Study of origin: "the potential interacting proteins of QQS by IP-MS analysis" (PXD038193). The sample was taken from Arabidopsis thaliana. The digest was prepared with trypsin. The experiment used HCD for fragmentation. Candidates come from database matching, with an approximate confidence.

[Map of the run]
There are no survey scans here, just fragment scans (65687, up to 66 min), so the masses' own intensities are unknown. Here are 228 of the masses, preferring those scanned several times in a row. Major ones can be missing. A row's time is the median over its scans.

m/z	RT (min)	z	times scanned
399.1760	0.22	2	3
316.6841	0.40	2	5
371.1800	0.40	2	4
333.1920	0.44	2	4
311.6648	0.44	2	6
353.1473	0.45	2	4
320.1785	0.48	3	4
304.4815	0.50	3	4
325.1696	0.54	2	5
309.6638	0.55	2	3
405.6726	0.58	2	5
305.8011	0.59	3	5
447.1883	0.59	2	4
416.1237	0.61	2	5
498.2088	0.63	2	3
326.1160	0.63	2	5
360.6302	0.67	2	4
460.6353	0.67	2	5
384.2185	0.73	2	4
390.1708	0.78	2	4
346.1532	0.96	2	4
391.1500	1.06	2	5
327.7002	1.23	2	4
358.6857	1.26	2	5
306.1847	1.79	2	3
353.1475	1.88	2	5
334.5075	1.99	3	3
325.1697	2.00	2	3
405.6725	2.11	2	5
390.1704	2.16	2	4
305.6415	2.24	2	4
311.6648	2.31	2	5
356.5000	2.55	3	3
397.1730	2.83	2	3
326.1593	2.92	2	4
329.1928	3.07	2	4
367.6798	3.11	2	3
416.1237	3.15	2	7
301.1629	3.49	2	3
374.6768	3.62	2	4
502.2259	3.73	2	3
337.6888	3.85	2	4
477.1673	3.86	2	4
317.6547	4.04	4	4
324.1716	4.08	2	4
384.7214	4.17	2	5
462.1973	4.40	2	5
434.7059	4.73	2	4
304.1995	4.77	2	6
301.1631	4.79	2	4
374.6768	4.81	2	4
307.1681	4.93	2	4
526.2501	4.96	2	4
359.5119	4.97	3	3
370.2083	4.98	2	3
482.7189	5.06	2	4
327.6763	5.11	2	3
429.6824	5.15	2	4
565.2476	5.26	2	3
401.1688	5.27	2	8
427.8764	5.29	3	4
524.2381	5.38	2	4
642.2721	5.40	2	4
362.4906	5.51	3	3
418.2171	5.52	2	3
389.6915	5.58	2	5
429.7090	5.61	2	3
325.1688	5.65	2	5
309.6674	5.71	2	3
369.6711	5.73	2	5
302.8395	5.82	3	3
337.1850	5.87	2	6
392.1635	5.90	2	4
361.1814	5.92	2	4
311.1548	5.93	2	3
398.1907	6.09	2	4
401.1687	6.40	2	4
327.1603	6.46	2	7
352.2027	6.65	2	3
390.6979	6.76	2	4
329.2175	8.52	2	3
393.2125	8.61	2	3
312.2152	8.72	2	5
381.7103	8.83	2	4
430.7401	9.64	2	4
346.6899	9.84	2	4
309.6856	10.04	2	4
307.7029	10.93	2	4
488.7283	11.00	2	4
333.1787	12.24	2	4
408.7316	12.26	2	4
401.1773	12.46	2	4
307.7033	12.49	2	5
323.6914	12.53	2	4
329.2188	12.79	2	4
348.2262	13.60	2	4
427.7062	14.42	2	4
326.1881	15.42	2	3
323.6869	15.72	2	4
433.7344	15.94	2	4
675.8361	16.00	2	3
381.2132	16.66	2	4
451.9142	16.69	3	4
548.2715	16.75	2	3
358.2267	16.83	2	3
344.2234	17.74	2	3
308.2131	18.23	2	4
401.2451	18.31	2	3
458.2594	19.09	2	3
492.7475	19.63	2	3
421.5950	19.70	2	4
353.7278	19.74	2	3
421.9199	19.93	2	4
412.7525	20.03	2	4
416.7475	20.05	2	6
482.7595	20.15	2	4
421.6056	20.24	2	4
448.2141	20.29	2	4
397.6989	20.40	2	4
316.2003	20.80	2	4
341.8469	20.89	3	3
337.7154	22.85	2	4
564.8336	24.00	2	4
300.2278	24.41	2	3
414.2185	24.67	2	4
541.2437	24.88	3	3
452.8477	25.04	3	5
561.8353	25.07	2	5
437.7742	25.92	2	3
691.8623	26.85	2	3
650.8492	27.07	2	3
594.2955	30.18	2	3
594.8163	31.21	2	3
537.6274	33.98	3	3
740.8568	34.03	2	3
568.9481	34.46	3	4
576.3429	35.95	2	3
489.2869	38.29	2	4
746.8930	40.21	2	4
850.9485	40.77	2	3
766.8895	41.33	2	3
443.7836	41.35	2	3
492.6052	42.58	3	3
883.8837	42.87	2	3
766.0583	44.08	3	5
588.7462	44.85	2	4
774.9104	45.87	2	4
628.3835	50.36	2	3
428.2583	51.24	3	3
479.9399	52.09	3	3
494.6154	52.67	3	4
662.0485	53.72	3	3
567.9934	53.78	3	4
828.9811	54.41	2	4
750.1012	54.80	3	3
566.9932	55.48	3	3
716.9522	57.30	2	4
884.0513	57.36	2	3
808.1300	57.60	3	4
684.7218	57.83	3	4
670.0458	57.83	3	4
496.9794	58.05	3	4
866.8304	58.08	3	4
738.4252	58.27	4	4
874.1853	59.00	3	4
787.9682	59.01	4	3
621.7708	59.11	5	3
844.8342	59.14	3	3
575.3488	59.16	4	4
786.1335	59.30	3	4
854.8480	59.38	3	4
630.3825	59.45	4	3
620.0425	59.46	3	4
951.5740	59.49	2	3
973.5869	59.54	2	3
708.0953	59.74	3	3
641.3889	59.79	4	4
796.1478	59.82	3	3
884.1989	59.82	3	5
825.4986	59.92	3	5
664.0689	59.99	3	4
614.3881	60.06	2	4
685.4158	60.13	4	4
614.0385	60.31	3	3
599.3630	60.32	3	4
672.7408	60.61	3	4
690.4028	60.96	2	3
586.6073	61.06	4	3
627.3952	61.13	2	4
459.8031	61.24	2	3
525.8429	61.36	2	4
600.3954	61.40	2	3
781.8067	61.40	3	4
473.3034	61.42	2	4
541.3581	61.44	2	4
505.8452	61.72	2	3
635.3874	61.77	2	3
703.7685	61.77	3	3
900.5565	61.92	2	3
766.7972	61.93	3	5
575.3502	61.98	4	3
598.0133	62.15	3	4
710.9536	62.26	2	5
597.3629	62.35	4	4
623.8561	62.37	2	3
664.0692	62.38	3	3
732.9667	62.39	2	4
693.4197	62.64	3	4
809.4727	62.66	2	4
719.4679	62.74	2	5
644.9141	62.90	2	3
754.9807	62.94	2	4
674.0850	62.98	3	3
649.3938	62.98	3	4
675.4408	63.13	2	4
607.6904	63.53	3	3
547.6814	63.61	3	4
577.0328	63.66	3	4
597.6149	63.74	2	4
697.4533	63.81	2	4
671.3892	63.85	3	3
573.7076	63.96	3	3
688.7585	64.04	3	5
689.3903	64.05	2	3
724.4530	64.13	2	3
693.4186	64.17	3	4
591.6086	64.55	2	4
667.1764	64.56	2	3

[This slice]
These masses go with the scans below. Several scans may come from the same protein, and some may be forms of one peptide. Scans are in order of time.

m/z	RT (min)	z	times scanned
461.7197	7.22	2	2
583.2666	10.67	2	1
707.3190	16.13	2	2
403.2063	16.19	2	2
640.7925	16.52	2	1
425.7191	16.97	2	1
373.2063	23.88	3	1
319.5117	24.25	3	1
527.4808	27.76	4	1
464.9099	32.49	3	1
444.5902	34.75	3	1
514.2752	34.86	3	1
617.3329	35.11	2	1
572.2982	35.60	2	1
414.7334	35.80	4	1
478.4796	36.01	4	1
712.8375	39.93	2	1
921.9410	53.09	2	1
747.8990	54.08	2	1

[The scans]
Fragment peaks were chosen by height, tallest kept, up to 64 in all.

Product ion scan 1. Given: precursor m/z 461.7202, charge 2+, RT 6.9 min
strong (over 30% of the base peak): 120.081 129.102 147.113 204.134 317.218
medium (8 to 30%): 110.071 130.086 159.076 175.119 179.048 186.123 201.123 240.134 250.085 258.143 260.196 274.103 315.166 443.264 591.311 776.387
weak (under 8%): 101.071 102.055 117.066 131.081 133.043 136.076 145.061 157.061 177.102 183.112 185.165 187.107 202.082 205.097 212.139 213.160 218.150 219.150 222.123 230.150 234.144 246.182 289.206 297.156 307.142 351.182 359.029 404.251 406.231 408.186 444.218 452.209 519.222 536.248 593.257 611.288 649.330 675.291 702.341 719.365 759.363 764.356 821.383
Fragment matches:
y1 147.11
y2 307.14
y3 408.19
y4 536.25
y5 649.33
y6 764.36
y7 821.38
b2 159.08
b3 274.10
y1-H2O 129.10
y1-NH3 130.09
y4-NH3 519.22
a2 131.08
imm(Q) 101.07
imm(C(cam)) 133.04
Candidates, best first: {"TGDIQTC(+57.02)K": "99%"}
Source protein: Dolichyl-diphosphooligosaccharide--protein glycosyltransferase subunit 1A (OST1A, Q9SFX3)

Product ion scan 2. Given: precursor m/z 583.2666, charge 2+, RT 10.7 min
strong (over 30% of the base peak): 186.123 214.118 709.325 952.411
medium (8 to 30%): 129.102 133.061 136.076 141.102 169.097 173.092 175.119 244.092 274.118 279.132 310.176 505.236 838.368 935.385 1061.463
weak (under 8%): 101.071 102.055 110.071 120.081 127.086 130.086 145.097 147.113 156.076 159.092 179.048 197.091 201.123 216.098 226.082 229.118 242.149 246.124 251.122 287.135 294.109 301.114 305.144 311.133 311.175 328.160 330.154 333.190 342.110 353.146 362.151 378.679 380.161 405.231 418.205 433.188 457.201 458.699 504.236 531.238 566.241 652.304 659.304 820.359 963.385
Fragment matches:
y1 175.12
y4 418.21
y5 505.24
y6 652.30
y7 709.33
y8 838.37
y9 952.41
b2 214.12
b3 328.16
b4 457.20
y2-NH3 287.14
y8-H2O 820.36
y9-NH3 935.39
b2-NH3 197.09
b3-NH3 311.13
a2 186.12
NE-CO internal 216.10
NE-H2O internal 226.08
NE internal 244.09
NEG internal 301.11
imm(E) 102.06
imm(F) 120.08
Candidates, best first: {"NVNEGFSGGER": "99%"}
Source protein: ABC transporter I family member 6, chloroplastic (ABCI6, Q9CAF5)

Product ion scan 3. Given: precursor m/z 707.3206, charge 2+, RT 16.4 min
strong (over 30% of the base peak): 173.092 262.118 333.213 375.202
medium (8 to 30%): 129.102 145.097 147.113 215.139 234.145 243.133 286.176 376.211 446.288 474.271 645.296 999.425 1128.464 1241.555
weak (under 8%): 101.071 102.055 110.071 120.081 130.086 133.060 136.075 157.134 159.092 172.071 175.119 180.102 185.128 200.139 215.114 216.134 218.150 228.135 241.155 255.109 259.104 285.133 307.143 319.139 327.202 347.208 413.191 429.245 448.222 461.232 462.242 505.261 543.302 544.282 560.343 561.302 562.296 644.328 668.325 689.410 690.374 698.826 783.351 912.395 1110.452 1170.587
Fragment matches:
y1 147.11
y2 218.15
y5 505.26
y6 668.33
y7 783.35
y8 912.40
y9 999.43
y10 1128.46
y11 1241.56
b2 173.09
b3 286.18
y1-H2O 129.10
y1-NH3 130.09
y2-H2O 200.14
y10-H2O 1110.45
a2 145.10
imm(E) 102.06
imm(Y) 136.08
Candidates, best first: {"TALESEDYESAAK": "99%"}
Source protein: Conserved oligomeric Golgi complex subunit 4 (COG4, Q8L838)

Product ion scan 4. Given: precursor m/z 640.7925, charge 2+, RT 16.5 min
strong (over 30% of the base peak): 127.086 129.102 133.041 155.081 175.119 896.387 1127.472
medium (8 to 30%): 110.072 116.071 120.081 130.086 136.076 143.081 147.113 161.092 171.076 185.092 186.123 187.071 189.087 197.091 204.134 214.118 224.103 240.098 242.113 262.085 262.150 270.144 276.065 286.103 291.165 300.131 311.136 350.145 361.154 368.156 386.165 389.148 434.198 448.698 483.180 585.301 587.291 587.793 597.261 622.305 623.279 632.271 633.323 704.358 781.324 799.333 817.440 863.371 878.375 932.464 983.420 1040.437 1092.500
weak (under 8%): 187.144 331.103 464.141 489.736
Fragment matches:
y1 147.11
y2 204.13
y3 291.17
y6 633.32
y7 704.36
y8 817.44
y9 932.46
y10 1092.50
b2 189.09
b4 464.14
y1-H2O 129.10
y1-NH3 130.09
y2-H2O 186.12
b2-H2O 171.08
b3-H2O 331.10
a2 161.09
parent-NH3^2+ 632.27
imm(C(cam)) 133.04
Candidates, best first: {"STC(+57.02)DLADQVSGK": "99%"}
Source protein: Conserved oligomeric Golgi complex subunit 4 (COG4, Q8L838)

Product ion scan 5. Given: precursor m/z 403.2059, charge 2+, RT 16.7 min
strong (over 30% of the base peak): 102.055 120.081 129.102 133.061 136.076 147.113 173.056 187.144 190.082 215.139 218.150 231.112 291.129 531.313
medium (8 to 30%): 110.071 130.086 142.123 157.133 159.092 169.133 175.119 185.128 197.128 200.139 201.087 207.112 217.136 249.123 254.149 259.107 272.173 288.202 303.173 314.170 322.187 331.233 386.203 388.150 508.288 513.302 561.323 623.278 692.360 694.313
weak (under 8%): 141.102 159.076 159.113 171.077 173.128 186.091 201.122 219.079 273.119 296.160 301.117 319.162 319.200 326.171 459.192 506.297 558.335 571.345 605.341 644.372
Fragment matches:
y1 147.11
y2 218.15
y3 331.23
b2 159.08
b4 388.15
y1-H2O 129.10
y1-NH3 130.09
y2-H2O 200.14
y2-NH3 201.12
Candidates, best first: {"TGDNSLAK": "75%", "anything else": "25%"}
Source protein: ABC transporter I family member 6, chloroplastic (ABCI6, Q9CAF5), if the peptide is right

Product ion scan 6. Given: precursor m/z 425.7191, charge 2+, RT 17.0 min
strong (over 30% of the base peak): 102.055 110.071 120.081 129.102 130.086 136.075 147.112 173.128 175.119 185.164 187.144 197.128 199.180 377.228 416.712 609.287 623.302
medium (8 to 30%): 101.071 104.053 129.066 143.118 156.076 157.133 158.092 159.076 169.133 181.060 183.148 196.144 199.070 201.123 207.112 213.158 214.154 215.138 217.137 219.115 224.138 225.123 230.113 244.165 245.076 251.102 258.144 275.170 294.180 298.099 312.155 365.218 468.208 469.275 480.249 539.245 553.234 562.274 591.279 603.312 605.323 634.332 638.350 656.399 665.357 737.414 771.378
Fragment matches:
y1 147.11
y2 294.18
y3 365.22
y4 480.25
y5 609.29
y1-H2O 129.10
y1-NH3 130.09
y5-H2O 591.28
b2-H2O 224.14
b2-NH3 225.12
b4-H2O 468.21
b5-H2O 539.25
a1 101.07
a2 214.15
parent-H2O^2+ 416.71
imm(E) 102.06
imm(F) 120.08
Candidates, best first: {"QIEDAFK": "99%"}
Source protein: V-type proton ATPase subunit F (VHA-F, Q9ZQX4)

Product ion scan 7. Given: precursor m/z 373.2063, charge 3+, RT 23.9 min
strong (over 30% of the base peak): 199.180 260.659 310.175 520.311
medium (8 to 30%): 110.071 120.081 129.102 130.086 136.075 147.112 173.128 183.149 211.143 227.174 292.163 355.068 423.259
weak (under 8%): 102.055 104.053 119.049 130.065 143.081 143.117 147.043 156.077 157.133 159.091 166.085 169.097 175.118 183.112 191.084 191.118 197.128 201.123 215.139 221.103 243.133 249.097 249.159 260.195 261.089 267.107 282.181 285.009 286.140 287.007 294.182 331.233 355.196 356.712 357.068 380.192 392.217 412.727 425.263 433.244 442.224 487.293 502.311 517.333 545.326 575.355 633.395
Fragment matches:
y1 147.11
y2 294.18
y5 575.36
y6^2+ 356.71
y1-H2O 129.10
y1-NH3 130.09
a2 249.16
imm(E) 102.06
imm(H) 110.07
imm(F) 120.08
imm(Y) 136.08
Candidates, best first: {"YIEHPALFK": "99%"}
Source protein: Uncharacterized protein T5M16.14 (T5M16.14, Q9CAQ1)

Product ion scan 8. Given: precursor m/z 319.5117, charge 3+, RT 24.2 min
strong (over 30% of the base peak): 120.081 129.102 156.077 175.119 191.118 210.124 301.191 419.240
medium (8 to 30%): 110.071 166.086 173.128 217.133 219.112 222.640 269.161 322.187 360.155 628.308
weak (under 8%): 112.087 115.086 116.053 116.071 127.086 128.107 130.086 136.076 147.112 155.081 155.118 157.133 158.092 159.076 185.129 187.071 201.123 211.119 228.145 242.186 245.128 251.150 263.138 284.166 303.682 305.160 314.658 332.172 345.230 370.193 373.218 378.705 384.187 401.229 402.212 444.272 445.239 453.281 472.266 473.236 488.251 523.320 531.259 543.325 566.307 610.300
Fragment matches:
y1 156.08
y2 269.16
y3 384.19
y4 531.26
y5 628.31
y5^2+ 314.66
y6^2+ 378.71
b2 201.12
b7^2+ 401.23
y2-H2O 251.15
y5-H2O 610.30
y6-NH3^2+ 370.19
a2 173.13
PFD internal 360.16
PFDL internal 473.24
KPFD internal 488.25
imm(H) 110.07
imm(F) 120.08
Candidates, best first: {"SLKPFDLH": "99%"}
Source protein: Pyruvate dehydrogenase E1 component subunit beta-2, chloroplastic (PDH-E1 BETA, Q9C6Z3)

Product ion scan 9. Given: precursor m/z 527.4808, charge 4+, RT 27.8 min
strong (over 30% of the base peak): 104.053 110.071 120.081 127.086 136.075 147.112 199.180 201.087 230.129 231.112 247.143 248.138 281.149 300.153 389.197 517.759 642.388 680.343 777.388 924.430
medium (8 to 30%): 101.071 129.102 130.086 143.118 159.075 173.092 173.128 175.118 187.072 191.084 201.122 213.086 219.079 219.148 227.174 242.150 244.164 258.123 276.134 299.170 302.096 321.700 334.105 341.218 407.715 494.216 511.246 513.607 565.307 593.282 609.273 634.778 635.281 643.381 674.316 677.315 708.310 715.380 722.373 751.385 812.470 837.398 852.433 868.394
Fragment matches:
y1 147.11
y5 511.25
y6 674.32
y8 868.39
y12^2+ 634.78
b2 213.09
b6 708.31
y1-H2O 129.10
y1-NH3 130.09
imm(M) 104.05
imm(H) 110.07
imm(Y) 136.08
y12^2+ iso1 635.28
Candidates, best first: {"DPHVC(+57.02)VMGEDVGHYGGSYK": "90%"}
Source protein: Pyruvate dehydrogenase E1 component subunit beta-2, chloroplastic (PDH-E1 BETA, Q9C6Z3) (or a close relative)

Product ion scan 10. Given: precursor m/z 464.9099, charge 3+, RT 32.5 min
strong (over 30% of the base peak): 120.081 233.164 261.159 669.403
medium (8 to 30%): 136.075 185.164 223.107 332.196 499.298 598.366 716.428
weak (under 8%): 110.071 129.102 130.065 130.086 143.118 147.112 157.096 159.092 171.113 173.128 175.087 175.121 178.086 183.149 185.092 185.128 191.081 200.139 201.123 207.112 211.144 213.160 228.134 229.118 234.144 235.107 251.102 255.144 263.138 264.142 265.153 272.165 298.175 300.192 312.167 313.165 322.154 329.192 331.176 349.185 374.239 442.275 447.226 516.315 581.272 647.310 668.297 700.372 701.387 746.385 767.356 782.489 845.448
Fragment matches:
y1 147.11
y2 234.14
y5 647.31
y6 746.39
y7 845.45
b2 251.10
y1-H2O 129.10
y1-NH3 130.09
a2 223.11
SPI internal 298.18
imm(H) 110.07
imm(F) 120.08
imm(Y) 136.08
Candidates, best first: {"SYSPIVVHFESK": "70%", "anything else": "30%"}
Source protein: Dolichyl-diphosphooligosaccharide--protein glycosyltransferase subunit 1A (OST1A, Q9SFX3), if the peptide is right

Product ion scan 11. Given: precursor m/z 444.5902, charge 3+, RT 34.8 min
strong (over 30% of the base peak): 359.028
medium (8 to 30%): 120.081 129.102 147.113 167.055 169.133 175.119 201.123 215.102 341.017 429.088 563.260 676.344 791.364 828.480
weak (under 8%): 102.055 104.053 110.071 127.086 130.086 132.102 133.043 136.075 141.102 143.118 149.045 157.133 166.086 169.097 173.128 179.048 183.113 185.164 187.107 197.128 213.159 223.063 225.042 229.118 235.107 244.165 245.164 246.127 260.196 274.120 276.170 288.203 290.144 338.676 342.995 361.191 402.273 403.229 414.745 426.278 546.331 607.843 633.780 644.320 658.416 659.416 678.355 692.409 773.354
Fragment matches:
y1 147.11
y2 260.20
y4 402.27
y8 828.48
y8^2+ 414.75
b2 229.12
y1-H2O 129.10
y1-NH3 130.09
y11-H2O^2+ 607.84
a2 201.12
imm(E) 102.06
imm(F) 120.08
Candidates, best first: {"VEFKPESIAALK": "90%"}
Source protein: Conserved oligomeric Golgi complex subunit 4 (COG4, Q8L838)

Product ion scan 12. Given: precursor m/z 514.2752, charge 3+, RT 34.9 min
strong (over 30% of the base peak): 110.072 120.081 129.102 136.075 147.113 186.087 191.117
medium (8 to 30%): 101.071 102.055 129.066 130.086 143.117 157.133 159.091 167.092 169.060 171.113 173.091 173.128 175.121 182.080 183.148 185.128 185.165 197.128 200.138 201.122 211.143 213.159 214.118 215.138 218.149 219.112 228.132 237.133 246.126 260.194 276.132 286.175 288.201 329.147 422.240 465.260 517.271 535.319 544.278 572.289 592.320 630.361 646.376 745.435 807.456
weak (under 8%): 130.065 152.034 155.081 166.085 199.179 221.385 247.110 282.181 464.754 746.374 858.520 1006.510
Fragment matches:
y1 147.11
y2 218.15
y4 422.24
y5 535.32
y10^2+ 572.29
b2 186.09
b9 1006.51
y1-H2O 129.10
y1-NH3 130.09
y2-H2O 200.14
y2-NH3 201.12
b2-NH3 169.06
GFA internal 276.13
imm(Q) 101.07
imm(E) 102.06
imm(H) 110.07
imm(F) 120.08
Candidates, best first: {"GQIVHNDELLGFAK": "90%"}
Source protein: Mitochondrial proton/calcium exchanger protein (LETM1, F4J9G6)

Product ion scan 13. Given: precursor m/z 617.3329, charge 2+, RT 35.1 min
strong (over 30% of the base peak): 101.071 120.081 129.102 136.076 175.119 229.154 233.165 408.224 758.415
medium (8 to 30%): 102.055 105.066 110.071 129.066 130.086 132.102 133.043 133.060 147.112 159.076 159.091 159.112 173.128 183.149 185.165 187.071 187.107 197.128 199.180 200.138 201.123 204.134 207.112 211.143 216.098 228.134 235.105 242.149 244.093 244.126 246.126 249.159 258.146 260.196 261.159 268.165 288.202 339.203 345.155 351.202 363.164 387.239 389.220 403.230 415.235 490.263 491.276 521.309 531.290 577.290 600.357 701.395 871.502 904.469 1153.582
Fragment matches:
y1 175.12
y3 403.23
y4 531.29
y6 701.40
y6^2+ 351.20
y7 758.42
y8 871.50
b2 235.11
b3 363.16
y9-H2O^2+ 491.28
b3-H2O 345.16
a2 207.11
LGG internal 228.13
imm(Q) 101.07
imm(F) 120.08
Candidates, best first: {"FSQLGGLQLDR": "99%"}
Source protein: Conserved oligomeric Golgi complex subunit 4 (COG4, Q8L838)

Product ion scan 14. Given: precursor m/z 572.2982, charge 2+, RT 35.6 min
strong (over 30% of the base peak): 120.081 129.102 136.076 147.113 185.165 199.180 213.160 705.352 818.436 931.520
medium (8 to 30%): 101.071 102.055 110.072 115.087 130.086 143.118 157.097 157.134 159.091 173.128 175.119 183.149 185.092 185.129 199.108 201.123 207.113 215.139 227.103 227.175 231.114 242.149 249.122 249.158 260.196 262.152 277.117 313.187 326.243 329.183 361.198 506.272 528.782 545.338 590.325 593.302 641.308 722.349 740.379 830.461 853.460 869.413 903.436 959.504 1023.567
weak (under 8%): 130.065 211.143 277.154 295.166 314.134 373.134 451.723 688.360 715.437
Fragment matches:
y1 147.11
y2 260.20
y7 715.44
y8 830.46
y9 959.50
y10^2+ 528.78
b2 185.09
b3 314.13
y1-H2O 129.10
y1-NH3 130.09
a2 157.10
imm(E) 102.06
Candidates, best first: {"SPEDAVADVLK": "90%"}
Source protein: Probable beta-D-xylosidase 7 (BXL7, Q9SGZ5)
Likely co-fragmented peptide: VIILDSIQSR (2+), giving y1 175.12, b2 213.16, y2 262.15, b3 326.24, y5 590.33, y6 705.35, y7 818.44, y8 931.52

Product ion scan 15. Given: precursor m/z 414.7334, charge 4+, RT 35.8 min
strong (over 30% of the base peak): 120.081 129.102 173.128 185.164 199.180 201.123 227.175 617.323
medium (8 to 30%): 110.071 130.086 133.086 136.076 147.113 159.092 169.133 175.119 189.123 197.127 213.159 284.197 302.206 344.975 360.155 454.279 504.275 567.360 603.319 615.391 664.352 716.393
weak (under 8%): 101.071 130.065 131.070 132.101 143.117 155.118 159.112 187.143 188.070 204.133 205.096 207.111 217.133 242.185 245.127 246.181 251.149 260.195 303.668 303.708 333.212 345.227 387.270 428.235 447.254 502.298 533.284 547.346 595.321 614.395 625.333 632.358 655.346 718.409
Fragment matches:
y1 147.11
y2 246.18
y3 333.21
y4 447.25
y5 504.28
y7 718.41
y8^2+ 428.24
y12^2+ 664.35
b2 201.12
y1-H2O 129.10
y1-NH3 130.09
y10-H2O^2+ 533.28
y12-H2O^2+ 655.35
a2 173.13
PFD internal 360.16
imm(H) 110.07
imm(F) 120.08
Candidates, best first: {"SLKPFDLHTIGNSVK": "99%"}
Source protein: Pyruvate dehydrogenase E1 component subunit beta-2, chloroplastic (PDH-E1 BETA, Q9C6Z3)

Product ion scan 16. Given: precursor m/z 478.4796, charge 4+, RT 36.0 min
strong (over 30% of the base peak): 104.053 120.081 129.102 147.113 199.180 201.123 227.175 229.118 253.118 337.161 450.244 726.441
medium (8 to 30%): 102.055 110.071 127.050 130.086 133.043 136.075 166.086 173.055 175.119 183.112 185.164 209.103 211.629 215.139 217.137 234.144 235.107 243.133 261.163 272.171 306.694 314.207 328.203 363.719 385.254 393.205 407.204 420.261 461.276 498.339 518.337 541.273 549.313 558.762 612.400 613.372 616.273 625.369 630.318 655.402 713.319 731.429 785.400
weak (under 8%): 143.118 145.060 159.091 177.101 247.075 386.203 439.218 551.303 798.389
Fragment matches:
y1 147.11
y4 541.27
y6 798.39
y9^2+ 558.76
y10^2+ 616.27
b2 209.10
b3 337.16
b4 450.24
b5 549.31
y1-H2O 129.10
y1-NH3 130.09
y3-H2O 386.20
imm(E) 102.06
imm(M) 104.05
imm(H) 110.07
imm(F) 120.08
imm(W) 159.09
Candidates, best first: {"AHQLVMDGFNWAHEQK": "99%"}
Source protein: Serine/threonine-protein phosphatase PP2A-4 catalytic subunit (PP2A4, P48578)

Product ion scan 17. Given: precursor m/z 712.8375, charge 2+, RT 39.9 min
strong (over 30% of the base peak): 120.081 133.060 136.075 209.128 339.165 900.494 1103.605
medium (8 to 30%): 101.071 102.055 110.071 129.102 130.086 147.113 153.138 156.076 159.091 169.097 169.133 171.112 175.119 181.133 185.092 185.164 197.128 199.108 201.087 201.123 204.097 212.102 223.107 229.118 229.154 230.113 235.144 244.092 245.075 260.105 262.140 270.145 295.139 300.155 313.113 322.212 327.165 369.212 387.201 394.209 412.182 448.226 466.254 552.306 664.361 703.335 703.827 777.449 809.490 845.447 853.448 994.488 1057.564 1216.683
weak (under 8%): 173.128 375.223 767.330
Fragment matches:
y1 147.11
y2 262.14
y3 375.22
b2 230.11
y1-H2O 129.10
y1-NH3 130.09
b2-H2O 212.10
b4-H2O 412.18
a1 101.07
imm(E) 102.06
imm(F) 120.08
Candidates, best first: {"QTAEDLDEFLDK picked at isotope +1": "80%", "anything else": "20%"}
Source protein: Mitochondrial proton/calcium exchanger protein (LETM1, F4J9G6), if the peptide is right

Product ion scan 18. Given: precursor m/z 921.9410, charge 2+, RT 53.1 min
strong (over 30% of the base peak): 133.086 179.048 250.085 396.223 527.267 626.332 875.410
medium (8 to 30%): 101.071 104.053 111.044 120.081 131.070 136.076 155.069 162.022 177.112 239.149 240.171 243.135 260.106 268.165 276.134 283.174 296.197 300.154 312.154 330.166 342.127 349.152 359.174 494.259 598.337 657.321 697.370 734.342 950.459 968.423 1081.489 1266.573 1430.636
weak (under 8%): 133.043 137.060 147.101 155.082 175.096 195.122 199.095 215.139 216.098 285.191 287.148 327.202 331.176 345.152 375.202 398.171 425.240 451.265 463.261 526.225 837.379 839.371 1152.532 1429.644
Fragment matches:
y1 179.05
y2 250.09
y3 349.15
y8 875.41
b2 243.14
b3 330.17
b3-H2O 312.15
b7-H2O 837.38
b8-H2O 950.46
a2 215.14
IPG internal 268.17
QMV internal 359.17
PGIQ internal 396.22
SYF internal 398.17
SYFQ internal 526.23
PGIQM internal 527.27
PGIQMV internal 626.33
imm(Q) 101.07
imm(M) 104.05
imm(F) 120.08
imm(C(cam)) 133.04
imm(Y) 136.08
Candidates, best first: {"LESYFQSIPGIQMVAC(+57.02)": "90%"}
Source protein: Pyruvate dehydrogenase E1 component subunit beta-2, chloroplastic (PDH-E1 BETA, Q9C6Z3) (or a close relative)

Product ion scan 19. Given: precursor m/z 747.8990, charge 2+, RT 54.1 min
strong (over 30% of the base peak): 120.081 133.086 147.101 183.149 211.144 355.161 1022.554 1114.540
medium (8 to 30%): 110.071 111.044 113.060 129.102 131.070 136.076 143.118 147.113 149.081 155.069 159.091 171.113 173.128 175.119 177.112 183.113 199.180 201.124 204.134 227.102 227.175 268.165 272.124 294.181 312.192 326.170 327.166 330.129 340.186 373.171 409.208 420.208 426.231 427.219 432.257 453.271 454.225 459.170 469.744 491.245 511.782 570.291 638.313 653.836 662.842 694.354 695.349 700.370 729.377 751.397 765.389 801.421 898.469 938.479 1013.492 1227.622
Fragment matches:
y1 147.11
y2 204.13
y4 420.21
y5 491.25
y6 638.31
y7 751.40
y8 898.47
y9 1013.49
y10 1114.54
y11 1227.62
y12^2+ 662.84
b2 171.11
b3 268.17
y1-H2O 129.10
y12-H2O^2+ 653.84
a2 143.12
PLT-H2O internal 294.18
PLT internal 312.19
PLTD internal 427.22
imm(F) 120.08
Candidates, best first: {"GLPLTDFLFASEGK": "99%"}
Source protein: Dolichyl-diphosphooligosaccharide--protein glycosyltransferase subunit 1A (OST1A, Q9SFX3)

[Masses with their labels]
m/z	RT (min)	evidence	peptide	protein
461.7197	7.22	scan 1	TGDIQTC(+57.02)K	OST1A
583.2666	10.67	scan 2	NVNEGFSGGER	ABCI6
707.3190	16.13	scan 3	TALESEDYESAAK	COG4
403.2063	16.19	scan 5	TGDNSLAK (uncertain)	ABCI6, if the peptide is right
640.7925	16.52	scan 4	STC(+57.02)DLADQVSGK	COG4
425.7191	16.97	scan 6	QIEDAFK	VHA-F
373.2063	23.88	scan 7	YIEHPALFK	T5M16.14
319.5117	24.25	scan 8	SLKPFDLH	PDH-E1 BETA
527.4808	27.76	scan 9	DPHVC(+57.02)VMGEDVGHYGGSYK	PDH-E1 BETA (or a close relative)
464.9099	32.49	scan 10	SYSPIVVHFESK (uncertain)	OST1A, if the peptide is right
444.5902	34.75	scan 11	VEFKPESIAALK	COG4
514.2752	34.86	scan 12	GQIVHNDELLGFAK	LETM1
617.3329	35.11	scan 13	FSQLGGLQLDR	COG4
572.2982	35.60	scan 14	SPEDAVADVLK	BXL7
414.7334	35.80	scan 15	SLKPFDLHTIGNSVK	PDH-E1 BETA
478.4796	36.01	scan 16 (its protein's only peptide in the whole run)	AHQLVMDGFNWAHEQK	PP2A4 (rests on one peptide)
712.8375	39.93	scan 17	QTAEDLDEFLDK picked at isotope +1 (uncertain)	LETM1, if the peptide is right
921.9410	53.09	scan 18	LESYFQSIPGIQMVAC(+57.02)	PDH-E1 BETA (or a close relative)
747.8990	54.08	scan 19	GLPLTDFLFASEGK	OST1A

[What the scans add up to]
- Scans 1 and 19: 2 peptides of Dolichyl-diphosphooligosaccharide--protein glycosyltransferase subunit 1A (OST1A, Q9SFX3). These scans cover residues 335-348 and 508-515 of its 614 residues. Scan 10 may belong here too.
- Scans 3, 4, 11 and 13: 4 peptides of Conserved oligomeric Golgi complex subunit 4 (COG4, Q8L838). These scans cover residues 97-108, 141-153, 649-659 and 726-737 of its 738 residues.
- Scans 8, 9, 15 and 18: 4 peptides of Pyruvate dehydrogenase E1 component subunit beta-2, chloroplastic (PDH-E1 BETA, Q9C6Z3). These scans cover residues 103-121, 215-230 and 319-333 of its 406 residues. 2 of the peptides could also come from a close relative.